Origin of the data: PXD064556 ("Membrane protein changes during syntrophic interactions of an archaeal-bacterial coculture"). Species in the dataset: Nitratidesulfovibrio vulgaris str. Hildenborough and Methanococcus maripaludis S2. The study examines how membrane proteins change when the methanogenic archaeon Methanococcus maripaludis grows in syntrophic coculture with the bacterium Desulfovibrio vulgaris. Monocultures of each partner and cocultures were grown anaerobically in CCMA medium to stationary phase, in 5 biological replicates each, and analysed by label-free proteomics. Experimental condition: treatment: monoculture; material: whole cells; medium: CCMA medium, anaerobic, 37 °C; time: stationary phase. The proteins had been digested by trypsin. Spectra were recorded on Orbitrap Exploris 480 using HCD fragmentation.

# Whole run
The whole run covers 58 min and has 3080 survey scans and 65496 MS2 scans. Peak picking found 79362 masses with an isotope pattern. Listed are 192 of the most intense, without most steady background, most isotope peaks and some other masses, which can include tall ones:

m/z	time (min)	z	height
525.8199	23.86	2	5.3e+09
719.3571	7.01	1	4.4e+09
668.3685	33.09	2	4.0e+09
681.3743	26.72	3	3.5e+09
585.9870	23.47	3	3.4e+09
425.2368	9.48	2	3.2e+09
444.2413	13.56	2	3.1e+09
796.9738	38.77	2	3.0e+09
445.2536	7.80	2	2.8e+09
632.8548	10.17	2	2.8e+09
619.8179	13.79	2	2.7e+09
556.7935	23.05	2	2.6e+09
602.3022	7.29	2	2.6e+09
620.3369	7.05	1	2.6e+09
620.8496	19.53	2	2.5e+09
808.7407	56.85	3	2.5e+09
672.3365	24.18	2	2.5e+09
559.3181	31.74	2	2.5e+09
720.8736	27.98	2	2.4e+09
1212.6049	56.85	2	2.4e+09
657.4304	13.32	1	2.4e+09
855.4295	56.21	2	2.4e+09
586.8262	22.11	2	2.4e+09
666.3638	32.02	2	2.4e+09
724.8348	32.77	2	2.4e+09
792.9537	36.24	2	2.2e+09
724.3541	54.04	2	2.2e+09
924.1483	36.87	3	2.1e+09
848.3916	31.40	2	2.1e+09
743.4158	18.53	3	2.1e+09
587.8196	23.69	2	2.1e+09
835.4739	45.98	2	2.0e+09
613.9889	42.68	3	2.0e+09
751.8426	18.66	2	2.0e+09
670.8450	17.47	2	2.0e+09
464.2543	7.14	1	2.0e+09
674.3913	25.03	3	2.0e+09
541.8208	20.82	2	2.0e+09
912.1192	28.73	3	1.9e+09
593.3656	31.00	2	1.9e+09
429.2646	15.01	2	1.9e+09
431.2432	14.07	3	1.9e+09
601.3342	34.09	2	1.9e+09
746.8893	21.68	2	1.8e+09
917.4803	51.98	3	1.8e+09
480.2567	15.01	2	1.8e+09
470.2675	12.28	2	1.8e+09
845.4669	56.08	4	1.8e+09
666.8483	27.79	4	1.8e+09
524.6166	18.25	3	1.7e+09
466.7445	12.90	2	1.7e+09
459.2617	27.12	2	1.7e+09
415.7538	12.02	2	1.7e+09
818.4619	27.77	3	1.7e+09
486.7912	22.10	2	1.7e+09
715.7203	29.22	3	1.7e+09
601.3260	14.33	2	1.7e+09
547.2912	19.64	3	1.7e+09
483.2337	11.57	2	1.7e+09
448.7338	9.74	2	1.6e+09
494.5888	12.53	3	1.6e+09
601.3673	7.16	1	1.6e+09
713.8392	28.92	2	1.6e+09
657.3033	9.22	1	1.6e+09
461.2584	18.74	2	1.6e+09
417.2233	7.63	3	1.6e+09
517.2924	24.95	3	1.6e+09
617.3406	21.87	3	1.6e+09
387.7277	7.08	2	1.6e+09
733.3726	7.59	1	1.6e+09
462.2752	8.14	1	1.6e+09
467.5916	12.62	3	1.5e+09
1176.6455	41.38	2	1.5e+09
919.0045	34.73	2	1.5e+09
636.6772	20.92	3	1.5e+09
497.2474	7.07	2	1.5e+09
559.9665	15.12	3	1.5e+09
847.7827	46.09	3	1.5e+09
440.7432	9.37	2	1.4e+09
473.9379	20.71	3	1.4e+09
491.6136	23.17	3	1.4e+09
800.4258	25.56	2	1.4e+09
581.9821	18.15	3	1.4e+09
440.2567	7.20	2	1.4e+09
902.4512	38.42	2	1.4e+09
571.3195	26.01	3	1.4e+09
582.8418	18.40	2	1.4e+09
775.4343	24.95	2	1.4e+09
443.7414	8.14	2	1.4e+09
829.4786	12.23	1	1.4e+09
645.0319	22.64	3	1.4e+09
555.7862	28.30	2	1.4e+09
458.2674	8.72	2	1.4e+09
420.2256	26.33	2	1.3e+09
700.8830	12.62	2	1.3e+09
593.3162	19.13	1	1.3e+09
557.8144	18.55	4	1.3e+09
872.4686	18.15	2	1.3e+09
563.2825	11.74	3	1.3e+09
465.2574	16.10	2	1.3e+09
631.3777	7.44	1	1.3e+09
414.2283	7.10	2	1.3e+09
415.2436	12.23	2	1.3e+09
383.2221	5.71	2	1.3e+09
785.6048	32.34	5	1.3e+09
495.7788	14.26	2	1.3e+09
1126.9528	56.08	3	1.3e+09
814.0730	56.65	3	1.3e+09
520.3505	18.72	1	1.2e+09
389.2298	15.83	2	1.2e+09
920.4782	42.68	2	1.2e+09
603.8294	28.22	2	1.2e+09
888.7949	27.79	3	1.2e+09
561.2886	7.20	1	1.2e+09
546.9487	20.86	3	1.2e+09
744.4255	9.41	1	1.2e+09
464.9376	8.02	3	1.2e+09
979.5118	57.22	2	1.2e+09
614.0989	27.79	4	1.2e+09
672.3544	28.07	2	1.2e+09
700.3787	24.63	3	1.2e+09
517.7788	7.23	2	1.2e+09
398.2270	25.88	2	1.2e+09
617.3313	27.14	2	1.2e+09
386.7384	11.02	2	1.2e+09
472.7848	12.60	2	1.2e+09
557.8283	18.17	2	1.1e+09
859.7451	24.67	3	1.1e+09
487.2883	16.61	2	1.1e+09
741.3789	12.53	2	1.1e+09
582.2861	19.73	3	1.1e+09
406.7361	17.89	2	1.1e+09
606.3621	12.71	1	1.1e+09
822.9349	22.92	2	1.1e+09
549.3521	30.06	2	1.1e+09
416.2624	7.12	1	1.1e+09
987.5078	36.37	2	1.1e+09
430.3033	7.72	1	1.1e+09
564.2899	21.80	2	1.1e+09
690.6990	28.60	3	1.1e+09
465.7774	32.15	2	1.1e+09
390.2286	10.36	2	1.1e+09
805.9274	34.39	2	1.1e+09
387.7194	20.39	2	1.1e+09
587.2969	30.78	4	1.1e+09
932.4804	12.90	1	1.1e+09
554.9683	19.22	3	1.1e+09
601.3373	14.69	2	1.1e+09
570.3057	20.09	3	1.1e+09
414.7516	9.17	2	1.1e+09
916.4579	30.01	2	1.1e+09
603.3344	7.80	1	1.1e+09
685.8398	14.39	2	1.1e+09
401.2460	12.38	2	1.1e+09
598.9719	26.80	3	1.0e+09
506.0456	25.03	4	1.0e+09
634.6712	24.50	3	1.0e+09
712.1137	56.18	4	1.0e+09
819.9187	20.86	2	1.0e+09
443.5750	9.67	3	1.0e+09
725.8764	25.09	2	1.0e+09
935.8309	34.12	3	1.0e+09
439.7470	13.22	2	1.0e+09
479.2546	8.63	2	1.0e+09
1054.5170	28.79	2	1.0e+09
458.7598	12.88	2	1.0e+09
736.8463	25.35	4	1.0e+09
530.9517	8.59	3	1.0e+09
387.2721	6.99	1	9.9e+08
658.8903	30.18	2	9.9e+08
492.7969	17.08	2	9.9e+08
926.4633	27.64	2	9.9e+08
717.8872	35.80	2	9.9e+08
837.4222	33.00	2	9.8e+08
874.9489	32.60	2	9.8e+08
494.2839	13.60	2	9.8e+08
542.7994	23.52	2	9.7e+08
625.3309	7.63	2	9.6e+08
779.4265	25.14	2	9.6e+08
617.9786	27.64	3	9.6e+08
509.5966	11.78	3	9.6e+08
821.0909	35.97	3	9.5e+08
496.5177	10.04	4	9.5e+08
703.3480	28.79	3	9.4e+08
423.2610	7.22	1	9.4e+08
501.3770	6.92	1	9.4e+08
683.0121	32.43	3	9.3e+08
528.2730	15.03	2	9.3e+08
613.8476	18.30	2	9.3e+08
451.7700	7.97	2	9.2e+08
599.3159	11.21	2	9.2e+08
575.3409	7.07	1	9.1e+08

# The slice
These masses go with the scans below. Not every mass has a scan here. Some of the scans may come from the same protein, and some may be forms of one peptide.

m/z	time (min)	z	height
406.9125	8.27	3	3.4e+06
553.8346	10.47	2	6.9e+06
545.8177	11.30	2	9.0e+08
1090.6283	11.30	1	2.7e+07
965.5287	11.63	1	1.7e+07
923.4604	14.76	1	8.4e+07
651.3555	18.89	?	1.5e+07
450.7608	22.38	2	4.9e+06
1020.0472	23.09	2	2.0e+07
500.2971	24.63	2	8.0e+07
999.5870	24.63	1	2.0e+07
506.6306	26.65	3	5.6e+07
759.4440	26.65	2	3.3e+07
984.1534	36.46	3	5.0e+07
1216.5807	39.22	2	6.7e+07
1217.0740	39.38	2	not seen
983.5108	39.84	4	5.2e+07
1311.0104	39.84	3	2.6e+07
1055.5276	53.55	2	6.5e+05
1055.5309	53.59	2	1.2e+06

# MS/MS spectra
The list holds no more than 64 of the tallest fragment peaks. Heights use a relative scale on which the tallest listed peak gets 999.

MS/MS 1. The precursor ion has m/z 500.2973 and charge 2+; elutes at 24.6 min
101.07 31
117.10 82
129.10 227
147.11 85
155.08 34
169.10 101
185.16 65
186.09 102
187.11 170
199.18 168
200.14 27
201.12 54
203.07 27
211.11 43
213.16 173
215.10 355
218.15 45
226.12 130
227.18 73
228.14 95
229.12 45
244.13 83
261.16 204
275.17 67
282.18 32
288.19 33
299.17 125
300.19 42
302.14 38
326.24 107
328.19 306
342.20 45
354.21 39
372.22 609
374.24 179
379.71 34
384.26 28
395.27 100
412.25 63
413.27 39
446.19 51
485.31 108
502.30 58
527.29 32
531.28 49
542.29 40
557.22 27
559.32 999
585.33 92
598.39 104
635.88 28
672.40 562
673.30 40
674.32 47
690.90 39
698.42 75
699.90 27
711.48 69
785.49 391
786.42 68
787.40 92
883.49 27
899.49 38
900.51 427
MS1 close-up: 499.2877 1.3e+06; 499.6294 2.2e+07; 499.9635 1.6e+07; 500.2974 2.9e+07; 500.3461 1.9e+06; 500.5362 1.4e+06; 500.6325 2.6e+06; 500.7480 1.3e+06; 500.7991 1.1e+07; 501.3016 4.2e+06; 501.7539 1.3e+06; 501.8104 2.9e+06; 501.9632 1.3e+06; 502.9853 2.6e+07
Best match: VDLIGQINK
Est. probability: 99%
Next best: none in contention
Protein: Small ribosomal subunit protein uS8 (rps8, Q6LXD8)
Fragment annotation: 147.11 [y1+], 261.16 [y2+], 374.24 [y3+], 502.30 [y4+], 559.32 [y5+], 672.40 [y6+], 785.49 [y7+], 900.51 [y8+], 215.10 [b2+], 328.19 [b3+], 129.10 [y1-H2O+], 244.13 [y2-NH3+], 542.29 [y5-NH3+], 883.49 [y8-NH3+], 187.11 [a2+], 300.19 [a3+], 186.09 [int GQ], 199.18 [int LI-CO], 201.12 [int DL-CO], 227.18 [int LI], 229.12 [int DL], 299.17 [int IGQ], 342.20 [int DLI], 412.25 [int LIGQ], 101.07 [Imm-Q]
Probable co-eluting peptide: VQSDKDIIIIPGAK, charge 3, m/z 499.63; its peaks: 218.15 [y2+], 228.14 [b2+], 275.17 [y3+], 372.22 [y4+], 485.31 [y5+], 598.39 [y6+], 711.48 [y7+], 899.49 [b8+]

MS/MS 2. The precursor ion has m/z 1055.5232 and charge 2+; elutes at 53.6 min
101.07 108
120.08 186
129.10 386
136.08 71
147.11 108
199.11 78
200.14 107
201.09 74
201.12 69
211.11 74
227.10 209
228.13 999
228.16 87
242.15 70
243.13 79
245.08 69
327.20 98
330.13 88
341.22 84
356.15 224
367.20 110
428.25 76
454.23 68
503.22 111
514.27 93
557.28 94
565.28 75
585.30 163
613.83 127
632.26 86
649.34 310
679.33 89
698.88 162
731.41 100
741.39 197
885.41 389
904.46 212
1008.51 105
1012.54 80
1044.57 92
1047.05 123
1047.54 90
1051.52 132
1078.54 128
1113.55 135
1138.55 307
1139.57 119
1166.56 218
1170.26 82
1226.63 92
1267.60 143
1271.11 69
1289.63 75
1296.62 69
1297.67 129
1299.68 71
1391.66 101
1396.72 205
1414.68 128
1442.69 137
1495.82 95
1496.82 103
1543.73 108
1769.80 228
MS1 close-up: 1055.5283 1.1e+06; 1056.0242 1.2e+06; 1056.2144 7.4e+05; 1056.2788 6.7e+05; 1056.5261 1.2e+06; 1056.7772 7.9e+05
Best match: LNIPEEFESFYGVAFGYK
Est. probability: 90%
Next best: none in contention
Protein: Nitroreductase family (MMP0426, Q6M045)
Fragment annotation: 147.11 [y1+], 367.20 [y3+], 514.27 [y4+], 585.30 [y5+], 741.39 [y7+], 904.46 [y8+], 1051.52 [y9+], 1138.55 [y10+], 1267.60 [y11+], 1414.68 [y12+], 1543.73 [y13+], 1769.80 [y15+], 885.41 [y15++], 228.13 [b2+], 341.22 [b3+], 129.10 [y1-H2O+], 211.11 [b2-NH3+], 679.33 [b6-NH3+], 200.14 [a2+], 199.11 [int PE-CO], 227.10 [int PE], 356.15 [int PEE], 454.23 [int NIPE], 503.22 [int PEEF], 120.08 [Imm-F], 136.08 [Imm-Y]

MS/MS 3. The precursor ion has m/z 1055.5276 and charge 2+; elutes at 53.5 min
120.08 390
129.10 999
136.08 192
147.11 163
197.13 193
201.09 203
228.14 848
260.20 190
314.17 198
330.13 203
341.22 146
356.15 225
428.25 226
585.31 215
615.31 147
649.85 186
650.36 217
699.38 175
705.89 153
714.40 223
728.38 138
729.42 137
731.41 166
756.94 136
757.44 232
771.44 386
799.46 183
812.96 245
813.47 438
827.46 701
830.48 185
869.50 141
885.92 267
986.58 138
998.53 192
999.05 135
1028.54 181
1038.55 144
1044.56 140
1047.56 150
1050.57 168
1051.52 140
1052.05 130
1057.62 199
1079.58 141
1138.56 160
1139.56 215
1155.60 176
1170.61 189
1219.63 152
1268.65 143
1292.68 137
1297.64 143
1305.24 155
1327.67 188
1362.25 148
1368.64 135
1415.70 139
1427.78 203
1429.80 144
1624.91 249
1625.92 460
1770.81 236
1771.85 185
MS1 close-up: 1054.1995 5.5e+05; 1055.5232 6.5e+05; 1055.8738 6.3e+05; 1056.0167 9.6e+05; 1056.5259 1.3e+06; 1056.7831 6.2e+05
Same precursor as scan 2 and at about the same time. Recurring here: that scan's b2+, b3+, y1+, y5+, y9+ and y10+.
Best match: LNIPEEFESFYGVAFGYK
Est. probability: 90%
Next best: none in contention
Protein: Nitroreductase family (MMP0426, Q6M045)
Fragment annotation: 147.11 [y1+], 585.31 [y5+], 1051.52 [y9+], 1138.56 [y10+], 228.14 [b2+], 341.22 [b3+], 129.10 [y1-H2O+], 120.08 [Imm-F], 136.08 [Imm-Y], 1139.56 [y10+ isotope]

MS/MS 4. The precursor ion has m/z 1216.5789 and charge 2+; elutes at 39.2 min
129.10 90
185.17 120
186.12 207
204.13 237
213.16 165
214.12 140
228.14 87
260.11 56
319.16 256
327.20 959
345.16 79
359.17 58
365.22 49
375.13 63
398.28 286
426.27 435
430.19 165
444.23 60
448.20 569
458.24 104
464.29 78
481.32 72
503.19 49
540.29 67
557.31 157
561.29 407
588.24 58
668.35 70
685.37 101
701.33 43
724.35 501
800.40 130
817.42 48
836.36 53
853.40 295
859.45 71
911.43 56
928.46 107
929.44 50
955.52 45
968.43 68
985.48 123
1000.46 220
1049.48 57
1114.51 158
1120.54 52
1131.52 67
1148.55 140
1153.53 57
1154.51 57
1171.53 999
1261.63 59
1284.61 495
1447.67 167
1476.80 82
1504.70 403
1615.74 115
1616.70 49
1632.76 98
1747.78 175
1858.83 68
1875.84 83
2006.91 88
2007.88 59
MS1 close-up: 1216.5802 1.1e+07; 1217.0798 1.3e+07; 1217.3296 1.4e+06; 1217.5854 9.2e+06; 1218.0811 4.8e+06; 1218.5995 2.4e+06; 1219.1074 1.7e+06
Best match: VLNVMQDQGYIGNFEYIEDGK
Est. probability: 99%
Next best: none in contention
Protein: Small ribosomal subunit protein uS8 (rps8, Q6LXD8)
Fragment annotation: 204.13 [y2+], 319.16 [y3+], 448.20 [y4+], 561.29 [y5+], 724.35 [y6+], 853.40 [y7+], 1000.46 [y8+], 1114.51 [y9+], 1171.53 [y10+], 1284.61 [y11+], 1447.67 [y12+], 1504.70 [y13+], 1632.76 [y14+], 1747.78 [y15+], 1875.84 [y16+], 213.16 [b2+], 327.20 [b3+], 426.27 [b4+], 557.31 [b5+], 685.37 [b6+], 800.40 [b7+], 928.46 [b8+], 985.48 [b9+], 1148.55 [b10+], 1261.63 [b11+], 129.10 [y1-H2O+], 186.12 [y2-H2O+], 430.19 [y4-H2O+], 836.36 [y7-NH3+], 1153.53 [y10-H2O+], 1154.51 [y10-NH3+], 1615.74 [y14-NH3+], 1858.83 [y16-NH3+], 540.29 [b5-NH3+], 668.35 [b6-NH3+], 911.43 [b8-NH3+], 1131.52 [b10-NH3+], 185.17 [a2+], 398.28 [a4+], 1120.54 [a10+], 214.12 [int NV], 228.14 [int LN], 260.11 [int MQ], 345.16 [int NVM], 359.17 [int VMQ], 375.13 [int MQD], 458.24 [int LNVM], 503.19 [int MQDQ]

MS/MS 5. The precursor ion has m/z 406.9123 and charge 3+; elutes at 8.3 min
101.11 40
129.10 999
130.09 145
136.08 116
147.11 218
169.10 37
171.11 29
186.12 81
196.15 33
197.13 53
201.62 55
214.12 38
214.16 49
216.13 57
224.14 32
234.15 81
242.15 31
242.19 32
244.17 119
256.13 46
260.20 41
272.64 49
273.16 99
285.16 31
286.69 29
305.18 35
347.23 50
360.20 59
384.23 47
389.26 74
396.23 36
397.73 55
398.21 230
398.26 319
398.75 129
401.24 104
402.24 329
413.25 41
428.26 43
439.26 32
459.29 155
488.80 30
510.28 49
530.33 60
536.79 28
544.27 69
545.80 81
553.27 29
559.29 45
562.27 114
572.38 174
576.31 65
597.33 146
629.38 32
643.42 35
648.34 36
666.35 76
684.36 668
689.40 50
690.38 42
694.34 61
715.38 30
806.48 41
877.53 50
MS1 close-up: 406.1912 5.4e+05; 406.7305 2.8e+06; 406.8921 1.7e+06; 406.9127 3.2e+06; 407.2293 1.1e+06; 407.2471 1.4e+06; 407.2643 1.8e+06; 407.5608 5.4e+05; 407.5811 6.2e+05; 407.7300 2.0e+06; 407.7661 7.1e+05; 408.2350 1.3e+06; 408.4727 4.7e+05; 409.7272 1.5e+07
Best match: KNVAYLKPASK
Est. probability: 99%
Next best: none in contention
Protein: Small ribosomal subunit protein uS8 (rps8, Q6LXD8)
Fragment annotation: 147.11 [y1+], 234.15 [y2+], 305.18 [y3+], 402.24 [y4+], 201.62 [y4++], 530.33 [y5+], 643.42 [y6+], 806.48 [y7+], 877.53 [y8+], 439.26 [y8++], 488.80 [y9++], 413.25 [b4+], 576.31 [b5+], 689.40 [b6+], 129.10 [y1-H2O+], 130.09 [y1-NH3+], 216.13 [y2-H2O+], 384.23 [y4-H2O+], 396.23 [b4-NH3+], 559.29 [b5-NH3+], 101.11 [a1+], 401.24 [precursor-NH3+++], 256.13 [int PAS], 285.16 [int NVA], 136.08 [Imm-Y]

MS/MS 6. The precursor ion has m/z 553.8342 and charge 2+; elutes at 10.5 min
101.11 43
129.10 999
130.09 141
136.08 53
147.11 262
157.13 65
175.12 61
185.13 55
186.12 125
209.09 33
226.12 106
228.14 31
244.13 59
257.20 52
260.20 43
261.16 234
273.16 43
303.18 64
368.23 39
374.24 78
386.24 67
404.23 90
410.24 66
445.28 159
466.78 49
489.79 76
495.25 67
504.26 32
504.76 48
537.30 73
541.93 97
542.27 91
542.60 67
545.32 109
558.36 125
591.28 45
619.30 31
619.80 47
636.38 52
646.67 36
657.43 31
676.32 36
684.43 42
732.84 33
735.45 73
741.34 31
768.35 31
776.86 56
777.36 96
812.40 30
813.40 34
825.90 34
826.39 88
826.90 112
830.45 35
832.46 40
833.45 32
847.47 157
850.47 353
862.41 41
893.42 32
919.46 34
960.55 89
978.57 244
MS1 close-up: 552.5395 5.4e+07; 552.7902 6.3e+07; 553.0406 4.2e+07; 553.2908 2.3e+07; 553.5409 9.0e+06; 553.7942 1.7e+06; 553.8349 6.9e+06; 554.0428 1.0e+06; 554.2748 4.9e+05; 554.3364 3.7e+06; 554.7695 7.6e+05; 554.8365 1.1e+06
Best match: KKDVVNYIK
Est. probability: 99%
Next best: none in contention
Protein: Nitroreductase family (MMP0426, Q6M045)
Fragment annotation: 147.11 [y1+], 260.20 [y2+], 537.30 [y4+], 636.38 [y5+], 735.45 [y6+], 850.47 [y7+], 978.57 [y8+], 489.79 [y8++], 257.20 [b2+], 847.47 [b7+], 960.55 [b8+], 129.10 [y1-H2O+], 130.09 [y1-NH3+], 832.46 [y7-H2O+], 833.45 [y7-NH3+], 830.45 [b7-NH3+], 101.11 [a1+], 545.32 [precursor-NH3++], 136.08 [Imm-Y]

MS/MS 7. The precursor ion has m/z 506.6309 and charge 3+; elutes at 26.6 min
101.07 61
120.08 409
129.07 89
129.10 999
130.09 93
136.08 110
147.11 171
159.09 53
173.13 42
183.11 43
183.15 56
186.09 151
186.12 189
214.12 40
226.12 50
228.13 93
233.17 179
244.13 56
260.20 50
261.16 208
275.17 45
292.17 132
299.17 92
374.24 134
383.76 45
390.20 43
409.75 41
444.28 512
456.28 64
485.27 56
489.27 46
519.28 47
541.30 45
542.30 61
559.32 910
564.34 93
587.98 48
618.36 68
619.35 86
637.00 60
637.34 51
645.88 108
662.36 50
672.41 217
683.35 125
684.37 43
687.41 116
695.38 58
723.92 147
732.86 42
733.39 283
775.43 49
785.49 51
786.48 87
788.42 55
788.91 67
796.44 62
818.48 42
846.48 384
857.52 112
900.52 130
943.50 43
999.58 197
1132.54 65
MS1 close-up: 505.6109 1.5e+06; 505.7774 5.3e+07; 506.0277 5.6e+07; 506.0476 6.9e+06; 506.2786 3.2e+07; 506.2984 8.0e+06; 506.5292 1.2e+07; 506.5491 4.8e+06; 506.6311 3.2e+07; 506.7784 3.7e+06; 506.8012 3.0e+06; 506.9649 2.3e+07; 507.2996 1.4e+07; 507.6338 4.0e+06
Compared with scan 1, this peptide measures about 518.29 Da heavier. Recurring here: scan 1's y1+, y2+, y3+, y5+, y6+, y7+ and y8+. Shifted by that mass: that scan's b2+ to 733.39 (b7+ here), b3+ to 846.48 (b8+ here).
Best match: AGVYKVDLIGQINK
Est. probability: 99%
Next best: none in contention
Protein: Small ribosomal subunit protein uS8 (rps8, Q6LXD8)
Fragment annotation: 147.11 [y1+], 261.16 [y2+], 374.24 [y3+], 559.32 [y5+], 672.41 [y6+], 785.49 [y7+], 900.52 [y8+], 999.58 [y9+], 564.34 [y10++], 645.88 [y11++], 723.92 [y13++], 129.07 [b2+], 228.13 [b3+], 618.36 [b6+], 733.39 [b7+], 846.48 [b8+], 129.10 [y1-H2O+], 130.09 [y1-NH3+], 244.13 [y2-NH3+], 485.27 [y4-NH3+], 542.30 [y5-NH3+], 101.07 [a2+], 818.48 [a8+], 186.09 [int GQ], 292.17 [int YK], 299.17 [int IGQ], 456.28 [int KVDL], 136.08 [Imm-Y]

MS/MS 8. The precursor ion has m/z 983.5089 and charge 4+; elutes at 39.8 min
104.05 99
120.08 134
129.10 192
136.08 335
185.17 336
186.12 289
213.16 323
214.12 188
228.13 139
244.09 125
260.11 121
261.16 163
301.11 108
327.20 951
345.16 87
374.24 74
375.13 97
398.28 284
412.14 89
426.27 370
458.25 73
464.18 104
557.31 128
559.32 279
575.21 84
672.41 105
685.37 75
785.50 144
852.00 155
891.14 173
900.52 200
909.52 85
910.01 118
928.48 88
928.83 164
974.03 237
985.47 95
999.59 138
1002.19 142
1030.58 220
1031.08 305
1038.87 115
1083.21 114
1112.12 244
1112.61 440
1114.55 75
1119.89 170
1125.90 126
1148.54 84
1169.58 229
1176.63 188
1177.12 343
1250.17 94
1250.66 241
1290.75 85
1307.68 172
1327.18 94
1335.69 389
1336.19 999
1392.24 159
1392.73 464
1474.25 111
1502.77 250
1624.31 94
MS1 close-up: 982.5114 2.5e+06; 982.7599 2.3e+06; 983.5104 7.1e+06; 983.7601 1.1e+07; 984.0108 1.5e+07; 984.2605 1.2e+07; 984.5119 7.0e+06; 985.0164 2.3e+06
Compared with scan 4, this peptide measures about 1498.86 Da heavier. Recurring here: scan 4's b2+, b3+, b4+, b5+, b6+, b9+ and b10+.
Best match: VLNVMQDQGYIGNFEYIEDGKAGVYKVDLIGQINK
Est. probability: 99%
Next best: none in contention
Protein: Small ribosomal subunit protein uS8 (rps8, Q6LXD8)
Fragment annotation: 261.16 [y2+], 374.24 [y3+], 559.32 [y5+], 672.41 [y6+], 785.50 [y7+], 900.52 [y8+], 999.59 [y9+], 1290.75 [y11+], 852.00 [y16++], 974.03 [y18++], 1030.58 [y19++], 1176.63 [y21++], 1250.17 [y22++], 1335.69 [y24++], 1392.24 [y25++], 213.16 [b2+], 327.20 [b3+], 426.27 [b4+], 557.31 [b5+], 685.37 [b6+], 985.47 [b9+], 1148.54 [b10+], 129.10 [y1-H2O+], 1327.18 [y24-NH3++], 185.17 [a2+], 398.28 [a4+], 186.12 [int GK], 214.12 [int NV], 228.13 [int LN], 244.09 [int QD], 260.11 [int MQ], 301.11 [int DQG], 345.16 [int NVM], 375.13 [int MQD], 458.25 [int LNVM], 464.18 [int DQGY], 104.05 [Imm-M], 120.08 [Imm-F], 136.08 [Imm-Y], 1031.08 [y19++ isotope], 1177.12 [y21++ isotope], 1250.66 [y22++ isotope], 1336.19 [y24++ isotope], 1392.73 [y25++ isotope]

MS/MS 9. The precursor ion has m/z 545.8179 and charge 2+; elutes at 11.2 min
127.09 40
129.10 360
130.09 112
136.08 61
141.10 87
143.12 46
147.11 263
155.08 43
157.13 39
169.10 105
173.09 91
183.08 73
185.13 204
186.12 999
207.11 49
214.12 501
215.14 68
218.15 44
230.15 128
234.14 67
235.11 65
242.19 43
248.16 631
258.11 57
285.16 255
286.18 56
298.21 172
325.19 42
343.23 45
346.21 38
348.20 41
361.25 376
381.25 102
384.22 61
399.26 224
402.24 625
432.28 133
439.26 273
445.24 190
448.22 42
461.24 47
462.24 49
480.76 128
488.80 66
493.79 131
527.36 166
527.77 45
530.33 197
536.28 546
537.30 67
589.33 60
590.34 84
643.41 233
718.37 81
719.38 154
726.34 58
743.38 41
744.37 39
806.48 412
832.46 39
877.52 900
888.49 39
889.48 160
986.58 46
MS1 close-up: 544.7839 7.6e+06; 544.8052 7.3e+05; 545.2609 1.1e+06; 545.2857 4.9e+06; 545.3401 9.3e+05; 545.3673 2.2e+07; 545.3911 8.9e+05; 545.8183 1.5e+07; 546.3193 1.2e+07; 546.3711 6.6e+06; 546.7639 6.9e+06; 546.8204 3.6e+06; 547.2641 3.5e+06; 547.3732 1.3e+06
Compared with scan 5, the neutral mass is about 128.09 Da lighter. Recurring here: that scan's y2+, y4+, y5+, y6+, y7+, y8+, y8++ and y9++. Shifted by that mass: that scan's b4+ to 285.16 (b3+ here), b5+ to 448.22 (b4+ here).
Best match: NVAYLKPASK
Est. probability: 99%
Next best: none in contention
Protein: Small ribosomal subunit protein uS8 (rps8, Q6LXD8)
Fragment annotation: 147.11 [y1+], 234.14 [y2+], 402.24 [y4+], 530.33 [y5+], 643.41 [y6+], 806.48 [y7+], 877.52 [y8+], 439.26 [y8++], 488.80 [y9++], 214.12 [b2+], 285.16 [b3+], 448.22 [b4+], 129.10 [y1-H2O+], 130.09 [y1-NH3+], 384.22 [y4-H2O+], 186.12 [a2+], 141.10 [int PA-CO], 169.10 [int PA], 207.11 [int AY-CO], 235.11 [int AY], 242.19 [int LK], 136.08 [Imm-Y]

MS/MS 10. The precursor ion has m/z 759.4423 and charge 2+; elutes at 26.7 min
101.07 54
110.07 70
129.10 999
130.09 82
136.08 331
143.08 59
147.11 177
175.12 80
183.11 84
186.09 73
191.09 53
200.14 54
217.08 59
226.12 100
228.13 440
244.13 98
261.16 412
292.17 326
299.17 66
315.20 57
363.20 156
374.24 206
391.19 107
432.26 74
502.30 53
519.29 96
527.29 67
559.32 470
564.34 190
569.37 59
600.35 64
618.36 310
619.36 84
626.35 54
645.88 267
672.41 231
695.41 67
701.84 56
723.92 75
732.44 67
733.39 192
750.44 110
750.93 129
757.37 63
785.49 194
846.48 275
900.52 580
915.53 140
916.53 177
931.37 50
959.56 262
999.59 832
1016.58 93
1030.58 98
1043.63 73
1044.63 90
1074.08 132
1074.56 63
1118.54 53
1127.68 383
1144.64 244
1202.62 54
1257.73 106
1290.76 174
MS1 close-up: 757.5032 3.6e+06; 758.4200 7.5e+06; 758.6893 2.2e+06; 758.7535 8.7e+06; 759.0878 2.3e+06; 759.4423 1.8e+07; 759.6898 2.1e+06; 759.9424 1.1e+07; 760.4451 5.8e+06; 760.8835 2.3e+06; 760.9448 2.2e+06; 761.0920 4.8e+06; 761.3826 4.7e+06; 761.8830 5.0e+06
Same neutral mass as scan 7, at another charge and at about the same time. The peaks in common include that scan's y5+, y6+, y7+, y8+, y9+, y10++, y11++ and y13++.
Best match: AGVYKVDLIGQINK
Est. probability: 99%
Next best: none in contention
Protein: Small ribosomal subunit protein uS8 (rps8, Q6LXD8)
Fragment annotation: 147.11 [y1+], 261.16 [y2+], 374.24 [y3+], 502.30 [y4+], 559.32 [y5+], 672.41 [y6+], 785.49 [y7+], 900.52 [y8+], 999.59 [y9+], 1127.68 [y10+], 564.34 [y10++], 645.88 [y11++], 695.41 [y12++], 723.92 [y13++], 228.13 [b3+], 519.29 [b5+], 618.36 [b6+], 733.39 [b7+], 846.48 [b8+], 959.56 [b9+], 1016.58 [b10+], 1144.64 [b11+], 1257.73 [b12+], 129.10 [y1-H2O+], 130.09 [y1-NH3+], 244.13 [y2-NH3+], 600.35 [b6-H2O+], 101.07 [a2+], 200.14 [a3+], 750.44 [precursor-H2O++], 750.93 [precursor-NH3++], 186.09 [int GQ], 292.17 [int YK], 299.17 [int IGQ], 136.08 [Imm-Y]

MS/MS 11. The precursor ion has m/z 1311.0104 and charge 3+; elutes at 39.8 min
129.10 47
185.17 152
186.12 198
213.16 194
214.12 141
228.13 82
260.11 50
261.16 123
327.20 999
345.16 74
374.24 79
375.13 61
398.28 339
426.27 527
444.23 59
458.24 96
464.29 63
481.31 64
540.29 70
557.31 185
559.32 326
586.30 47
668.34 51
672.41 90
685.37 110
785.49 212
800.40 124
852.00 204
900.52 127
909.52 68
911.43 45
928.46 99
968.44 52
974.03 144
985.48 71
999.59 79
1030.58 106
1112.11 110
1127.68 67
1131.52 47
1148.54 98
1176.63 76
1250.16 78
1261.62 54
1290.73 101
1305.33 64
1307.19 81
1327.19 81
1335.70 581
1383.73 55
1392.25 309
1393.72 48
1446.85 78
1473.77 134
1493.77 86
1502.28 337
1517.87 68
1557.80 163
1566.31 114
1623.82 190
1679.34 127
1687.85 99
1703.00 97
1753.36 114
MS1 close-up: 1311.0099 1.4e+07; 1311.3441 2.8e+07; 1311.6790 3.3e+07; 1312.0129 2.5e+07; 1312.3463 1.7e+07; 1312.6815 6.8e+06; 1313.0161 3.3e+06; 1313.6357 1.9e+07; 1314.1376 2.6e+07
Same neutral mass as scan 8, at another charge and at about the same time. Recurring here: that scan's y11+, y16++, y18++, y19++, y21++, y22++, y24++ and y25++.
Best match: VLNVMQDQGYIGNFEYIEDGKAGVYKVDLIGQINK
Est. probability: 99%
Next best: none in contention
Protein: Small ribosomal subunit protein uS8 (rps8, Q6LXD8)
Fragment annotation: 261.16 [y2+], 374.24 [y3+], 559.32 [y5+], 672.41 [y6+], 785.49 [y7+], 900.52 [y8+], 999.59 [y9+], 1127.68 [y10+], 1290.73 [y11+], 1446.85 [y13+], 1517.87 [y14+], 1703.00 [y16+], 852.00 [y16++], 909.52 [y17++], 974.03 [y18++], 1030.58 [y19++], 1112.11 [y20++], 1176.63 [y21++], 1250.16 [y22++], 1307.19 [y23++], 1335.70 [y24++], 1392.25 [y25++], 1473.77 [y26++], 1502.28 [y27++], 1566.31 [y28++], 1623.82 [y29++], 1687.85 [y30++], 1753.36 [y31++], 213.16 [b2+], 327.20 [b3+], 426.27 [b4+], 557.31 [b5+], 685.37 [b6+], 800.40 [b7+], 928.46 [b8+], 985.48 [b9+], 1148.54 [b10+], 1261.62 [b11+], 129.10 [y1-H2O+], 1327.19 [y24-NH3++], 1383.73 [y25-NH3++], 1493.77 [y27-NH3++], 1557.80 [y28-NH3++], 1679.34 [y30-NH3++], 540.29 [b5-NH3+], 668.34 [b6-NH3+], 911.43 [b8-NH3+], 1131.52 [b10-NH3+], 185.17 [a2+], 398.28 [a4+], 1305.33 [precursor-NH3+++], 186.12 [int GK], 214.12 [int NV], 228.13 [int LN], 260.11 [int MQ], 345.16 [int NVM], 375.13 [int MQD], 458.24 [int LNVM]

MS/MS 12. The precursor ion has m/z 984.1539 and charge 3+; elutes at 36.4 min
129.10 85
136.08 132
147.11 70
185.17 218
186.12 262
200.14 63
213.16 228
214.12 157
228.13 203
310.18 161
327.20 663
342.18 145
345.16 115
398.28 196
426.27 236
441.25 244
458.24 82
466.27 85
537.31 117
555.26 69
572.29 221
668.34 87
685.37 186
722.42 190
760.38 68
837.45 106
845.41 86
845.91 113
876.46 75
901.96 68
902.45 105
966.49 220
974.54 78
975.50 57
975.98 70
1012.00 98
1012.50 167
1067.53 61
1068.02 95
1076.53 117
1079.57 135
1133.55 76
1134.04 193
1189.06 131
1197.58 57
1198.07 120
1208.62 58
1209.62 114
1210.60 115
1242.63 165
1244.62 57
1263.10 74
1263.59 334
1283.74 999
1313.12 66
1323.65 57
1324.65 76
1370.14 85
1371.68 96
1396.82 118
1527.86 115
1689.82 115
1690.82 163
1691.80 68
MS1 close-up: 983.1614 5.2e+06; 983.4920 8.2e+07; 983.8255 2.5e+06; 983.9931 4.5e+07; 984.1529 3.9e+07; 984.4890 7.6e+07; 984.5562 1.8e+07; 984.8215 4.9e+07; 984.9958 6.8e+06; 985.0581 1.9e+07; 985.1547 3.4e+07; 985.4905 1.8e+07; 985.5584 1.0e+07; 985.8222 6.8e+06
Compared with scan 4, the neutral mass is about 518.30 Da heavier. Shared peaks include that scan's b2+, b3+, b4+ and b6+. Shifted by that mass: that scan's y2+ to 722.42 (y7+ here), y3+ to 837.45 (y8+ here), y4+ to 966.49 (y9+ here), y5+ to 1079.57 (y10+ here), y6+ to 1242.63 (y11+ here).
Best match: VLNVMQDQGYIGNFEYIEDGKAGVYK
Est. probability: 99%
Next best: none in contention
Protein: Small ribosomal subunit protein uS8 (rps8, Q6LXD8)
Fragment annotation: 147.11 [y1+], 310.18 [y2+], 466.27 [y4+], 537.31 [y5+], 722.42 [y7+], 837.45 [y8+], 966.49 [y9+], 1079.57 [y10+], 1242.63 [y11+], 1371.68 [y12+], 1689.82 [y15+], 845.41 [y15++], 901.96 [y16++], 1012.00 [y18++], 1133.55 [y20++], 1197.58 [y21++], 1263.10 [y22++], 213.16 [b2+], 327.20 [b3+], 426.27 [b4+], 685.37 [b6+], 129.10 [y1-H2O+], 1189.06 [y21-NH3++], 668.34 [b6-NH3+], 1691.80 [b15-NH3+], 185.17 [a2+], 398.28 [a4+], 186.12 [int GK], 200.14 [int KA], 214.12 [int NV], 228.13 [int LN], 345.16 [int NVM], 458.24 [int LNVM], 136.08 [Imm-Y], 845.91 [y15++ isotope], 902.45 [y16++ isotope], 1012.50 [y18++ isotope], 1134.04 [y20++ isotope], 1198.07 [y21++ isotope], 1690.82 [y15+ isotope]

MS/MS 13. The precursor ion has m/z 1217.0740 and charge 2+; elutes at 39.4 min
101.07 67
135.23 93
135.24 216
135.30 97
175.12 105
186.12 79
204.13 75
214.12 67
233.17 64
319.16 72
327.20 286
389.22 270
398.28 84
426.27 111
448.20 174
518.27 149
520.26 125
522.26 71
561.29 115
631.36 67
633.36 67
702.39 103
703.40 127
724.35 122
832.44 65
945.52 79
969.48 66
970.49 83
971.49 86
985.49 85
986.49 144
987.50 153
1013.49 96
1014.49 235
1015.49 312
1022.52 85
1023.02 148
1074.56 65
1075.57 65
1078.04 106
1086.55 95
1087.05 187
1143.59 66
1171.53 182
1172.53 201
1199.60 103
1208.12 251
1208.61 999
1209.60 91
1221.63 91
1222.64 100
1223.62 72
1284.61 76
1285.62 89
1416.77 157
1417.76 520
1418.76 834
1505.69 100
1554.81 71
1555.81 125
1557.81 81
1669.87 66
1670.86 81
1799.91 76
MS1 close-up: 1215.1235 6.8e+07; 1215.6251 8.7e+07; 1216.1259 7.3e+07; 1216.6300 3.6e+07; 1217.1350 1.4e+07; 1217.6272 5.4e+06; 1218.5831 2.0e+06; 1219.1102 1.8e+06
Best match: VLNVMQDQGYIGN(deam)FEYIEDGK
Est. probability: 45%
Next best: VLNVMQDQ(deam)GYIGNFEYIEDGK - 10%; VLNVMQDQGYIGNFEYIEDGK at M+1 - 10%; VLNVMQ(deam)DQGYIGNFEYIEDGK - 10%
Protein: Small ribosomal subunit protein uS8 (rps8, Q6LXD8), if the peptide is right
Fragment annotation (best match): 204.13 [y2+], 319.16 [y3+], 448.20 [y4+], 561.29 [y5+], 724.35 [y6+], 1172.53 [y10+], 1285.62 [y11+], 1505.69 [y13+], 327.20 [b3+], 426.27 [b4+], 985.49 [b9+], 186.12 [y2-H2O+], 398.28 [a4+], 101.07 [Imm-Q]

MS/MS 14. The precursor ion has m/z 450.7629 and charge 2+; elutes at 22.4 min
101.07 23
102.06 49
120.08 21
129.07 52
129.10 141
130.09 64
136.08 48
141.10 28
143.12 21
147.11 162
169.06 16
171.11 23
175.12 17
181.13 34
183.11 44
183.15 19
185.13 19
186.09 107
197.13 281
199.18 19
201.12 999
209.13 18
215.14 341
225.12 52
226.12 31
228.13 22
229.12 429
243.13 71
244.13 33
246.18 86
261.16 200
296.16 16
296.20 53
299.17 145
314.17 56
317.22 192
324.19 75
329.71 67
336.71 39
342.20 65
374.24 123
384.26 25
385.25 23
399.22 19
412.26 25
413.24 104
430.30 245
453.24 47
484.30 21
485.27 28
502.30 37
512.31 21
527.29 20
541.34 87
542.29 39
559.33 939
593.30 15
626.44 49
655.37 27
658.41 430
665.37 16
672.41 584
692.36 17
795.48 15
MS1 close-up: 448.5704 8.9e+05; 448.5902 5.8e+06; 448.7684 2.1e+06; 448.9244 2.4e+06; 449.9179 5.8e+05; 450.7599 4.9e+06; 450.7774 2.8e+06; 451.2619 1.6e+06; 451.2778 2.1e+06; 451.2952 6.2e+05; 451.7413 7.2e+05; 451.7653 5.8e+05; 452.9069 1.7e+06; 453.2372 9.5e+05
Against scan 1, the neutral mass is about 99.07 Da lighter. The peaks in common include scan 1's y1+, y2+, y3+, y4+ and y6+. Shifted by that mass: that scan's b3+ to 229.12 (b2+ here).
Best match: DLIGQINK
Est. probability: 99%
Next best: none in contention
Protein: Small ribosomal subunit protein uS8 (rps8, Q6LXD8)
Fragment annotation: 147.11 [y1+], 261.16 [y2+], 374.24 [y3+], 502.30 [y4+], 672.41 [y6+], 336.71 [y6++], 229.12 [b2+], 342.20 [b3+], 399.22 [b4+], 527.29 [b5+], 129.10 [y1-H2O+], 130.09 [y1-NH3+], 244.13 [y2-NH3+], 485.27 [y4-NH3+], 655.37 [y6-NH3+], 324.19 [b3-H2O+], 201.12 [a2+], 143.12 [int IG-CO], 171.11 [int IG], 186.09 [int GQ], 228.13 [int IN], 299.17 [int IGQ], 412.26 [int LIGQ], 101.07 [Imm-Q]

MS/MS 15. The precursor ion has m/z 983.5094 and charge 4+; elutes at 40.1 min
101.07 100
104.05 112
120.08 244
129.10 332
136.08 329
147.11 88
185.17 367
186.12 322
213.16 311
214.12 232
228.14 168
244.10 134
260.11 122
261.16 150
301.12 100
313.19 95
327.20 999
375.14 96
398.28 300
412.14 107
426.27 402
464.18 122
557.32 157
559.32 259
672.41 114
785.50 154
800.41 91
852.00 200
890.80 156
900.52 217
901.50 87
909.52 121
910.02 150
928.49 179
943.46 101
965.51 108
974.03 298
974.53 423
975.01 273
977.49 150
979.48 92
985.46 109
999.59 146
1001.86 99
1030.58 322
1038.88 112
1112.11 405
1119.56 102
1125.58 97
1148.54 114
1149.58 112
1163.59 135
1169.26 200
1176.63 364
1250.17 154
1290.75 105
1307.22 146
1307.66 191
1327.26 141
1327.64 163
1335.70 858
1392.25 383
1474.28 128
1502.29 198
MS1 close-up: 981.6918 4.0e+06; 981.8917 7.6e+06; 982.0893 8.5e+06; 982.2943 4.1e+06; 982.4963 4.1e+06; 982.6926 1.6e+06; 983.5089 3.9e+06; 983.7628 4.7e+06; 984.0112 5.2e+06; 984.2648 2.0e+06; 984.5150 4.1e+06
Same neutral mass as scan 11, at another charge and at about the same time. Recurring here: scan 11's y18++, y19++, y20++, y21++, y22++, y24++, y25++ and y27++.
Best match: VLNVMQDQGYIGNFEYIEDGKAGVYKVDLIGQINK
Est. probability: 99%
Next best: none in contention
Protein: Small ribosomal subunit protein uS8 (rps8, Q6LXD8)
Fragment annotation: 147.11 [y1+], 261.16 [y2+], 559.32 [y5+], 672.41 [y6+], 785.50 [y7+], 900.52 [y8+], 999.59 [y9+], 1290.75 [y11+], 852.00 [y16++], 909.52 [y17++], 974.03 [y18++], 1030.58 [y19++], 1112.11 [y20++], 1176.63 [y21++], 1250.17 [y22++], 1335.70 [y24++], 890.80 [y24+++], 1392.25 [y25++], 928.49 [y25+++], 1502.29 [y27++], 1001.86 [y27+++], 1125.58 [y30+++], 1169.26 [y31+++], 213.16 [b2+], 327.20 [b3+], 426.27 [b4+], 557.32 [b5+], 800.41 [b7+], 1148.54 [b10+], 129.10 [y1-H2O+], 965.51 [y18-NH3++], 185.17 [a2+], 398.28 [a4+], 186.12 [int GK], 214.12 [int NV], 228.14 [int LN], 244.10 [int QD], 260.11 [int MQ], 301.12 [int DQG], 375.14 [int MQD], 464.18 [int DQGY], 101.07 [Imm-Q], 104.05 [Imm-M], 120.08 [Imm-F], 136.08 [Imm-Y], 910.02 [y17++ isotope], 974.53 [y18++ isotope]

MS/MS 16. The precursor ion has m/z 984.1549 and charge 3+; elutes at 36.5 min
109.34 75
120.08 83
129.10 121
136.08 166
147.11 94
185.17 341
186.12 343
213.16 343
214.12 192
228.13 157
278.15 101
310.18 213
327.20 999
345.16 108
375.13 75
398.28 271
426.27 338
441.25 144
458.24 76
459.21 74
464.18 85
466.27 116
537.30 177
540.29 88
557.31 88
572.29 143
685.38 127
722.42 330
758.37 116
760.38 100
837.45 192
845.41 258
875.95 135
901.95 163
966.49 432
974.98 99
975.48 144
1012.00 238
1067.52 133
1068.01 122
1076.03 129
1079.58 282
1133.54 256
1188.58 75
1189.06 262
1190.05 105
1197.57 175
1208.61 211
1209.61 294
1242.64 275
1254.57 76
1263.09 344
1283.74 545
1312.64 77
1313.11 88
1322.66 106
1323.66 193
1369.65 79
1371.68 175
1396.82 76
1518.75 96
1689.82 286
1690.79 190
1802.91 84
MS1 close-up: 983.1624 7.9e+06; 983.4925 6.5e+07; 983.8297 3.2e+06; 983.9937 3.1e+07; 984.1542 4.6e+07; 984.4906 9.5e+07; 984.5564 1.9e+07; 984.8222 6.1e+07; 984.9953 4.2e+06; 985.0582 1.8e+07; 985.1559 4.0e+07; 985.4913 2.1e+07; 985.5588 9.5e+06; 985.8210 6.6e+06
Same precursor as scan 12 and at about the same time. The peaks in common include that scan's y12+, y15+, y15++, y16++, y18++, y20++, y21++ and y22++.
Best match: VLNVMQDQGYIGNFEYIEDGKAGVYK
Est. probability: 99%
Next best: none in contention
Protein: Small ribosomal subunit protein uS8 (rps8, Q6LXD8)
Fragment annotation: 147.11 [y1+], 310.18 [y2+], 466.27 [y4+], 537.30 [y5+], 722.42 [y7+], 837.45 [y8+], 966.49 [y9+], 1079.58 [y10+], 540.29 [y10++], 1242.64 [y11+], 1371.68 [y12+], 1518.75 [y13+], 1689.82 [y15+], 845.41 [y15++], 1802.91 [y16+], 901.95 [y16++], 1012.00 [y18++], 1076.03 [y19++], 1133.54 [y20++], 1197.57 [y21++], 1263.09 [y22++], 1369.65 [y24++], 213.16 [b2+], 327.20 [b3+], 426.27 [b4+], 557.31 [b5+], 685.38 [b6+], 129.10 [y1-H2O+], 974.98 [y17-NH3++], 1067.52 [y19-NH3++], 1189.06 [y21-NH3++], 1254.57 [y22-NH3++], 1690.79 [b15-H2O+], 185.17 [a2+], 398.28 [a4+], 186.12 [int GK], 214.12 [int NV], 228.13 [int LN], 345.16 [int NVM], 375.13 [int MQD], 458.24 [int LNVM], 464.18 [int DQGY], 120.08 [Imm-F], 136.08 [Imm-Y], 975.48 [y17-NH3++ isotope]

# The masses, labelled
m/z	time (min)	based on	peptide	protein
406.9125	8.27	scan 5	KNVAYLKPASK	rps8
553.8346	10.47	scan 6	KKDVVNYIK	Nitroreductase family (Q6M045)
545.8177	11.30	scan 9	NVAYLKPASK	rps8
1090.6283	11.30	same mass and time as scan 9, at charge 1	NVAYLKPASK	rps8
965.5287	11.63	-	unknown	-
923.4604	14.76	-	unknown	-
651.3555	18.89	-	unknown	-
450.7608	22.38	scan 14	DLIGQINK	rps8
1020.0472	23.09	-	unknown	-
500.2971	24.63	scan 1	VDLIGQINK	rps8
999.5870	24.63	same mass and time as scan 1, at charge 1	VDLIGQINK	rps8
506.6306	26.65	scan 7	AGVYKVDLIGQINK	rps8
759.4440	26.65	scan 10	AGVYKVDLIGQINK	rps8
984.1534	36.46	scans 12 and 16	VLNVMQDQGYIGNFEYIEDGKAGVYK	rps8
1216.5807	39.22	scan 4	VLNVMQDQGYIGNFEYIEDGK	rps8
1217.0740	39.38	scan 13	VLNVMQDQGYIGN(deam)FEYIEDGK (only a guess)	rps8, if the peptide is right
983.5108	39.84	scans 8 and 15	VLNVMQDQGYIGNFEYIEDGKAGVYKVDLIGQINK	rps8
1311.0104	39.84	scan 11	VLNVMQDQGYIGNFEYIEDGKAGVYKVDLIGQINK	rps8
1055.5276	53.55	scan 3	LNIPEEFESFYGVAFGYK	Nitroreductase family (Q6M045)
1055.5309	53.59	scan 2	LNIPEEFESFYGVAFGYK	Nitroreductase family (Q6M045)

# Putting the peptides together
- Scans 1, 4, 5, 7, 8, 9, 10, 11, 12, 14, 15 and 16: 8 peptides of Small ribosomal subunit protein uS8 (rps8, Q6LXD8). These scans cover residues 22-32 and 37-71 of its 130 residues. Scan 13 may belong here too.
- Scans 2, 3 and 6: 2 peptides of Nitroreductase family (MMP0426, Q6M045). These scans cover residues 152-169 and 181-189 of its 189 residues.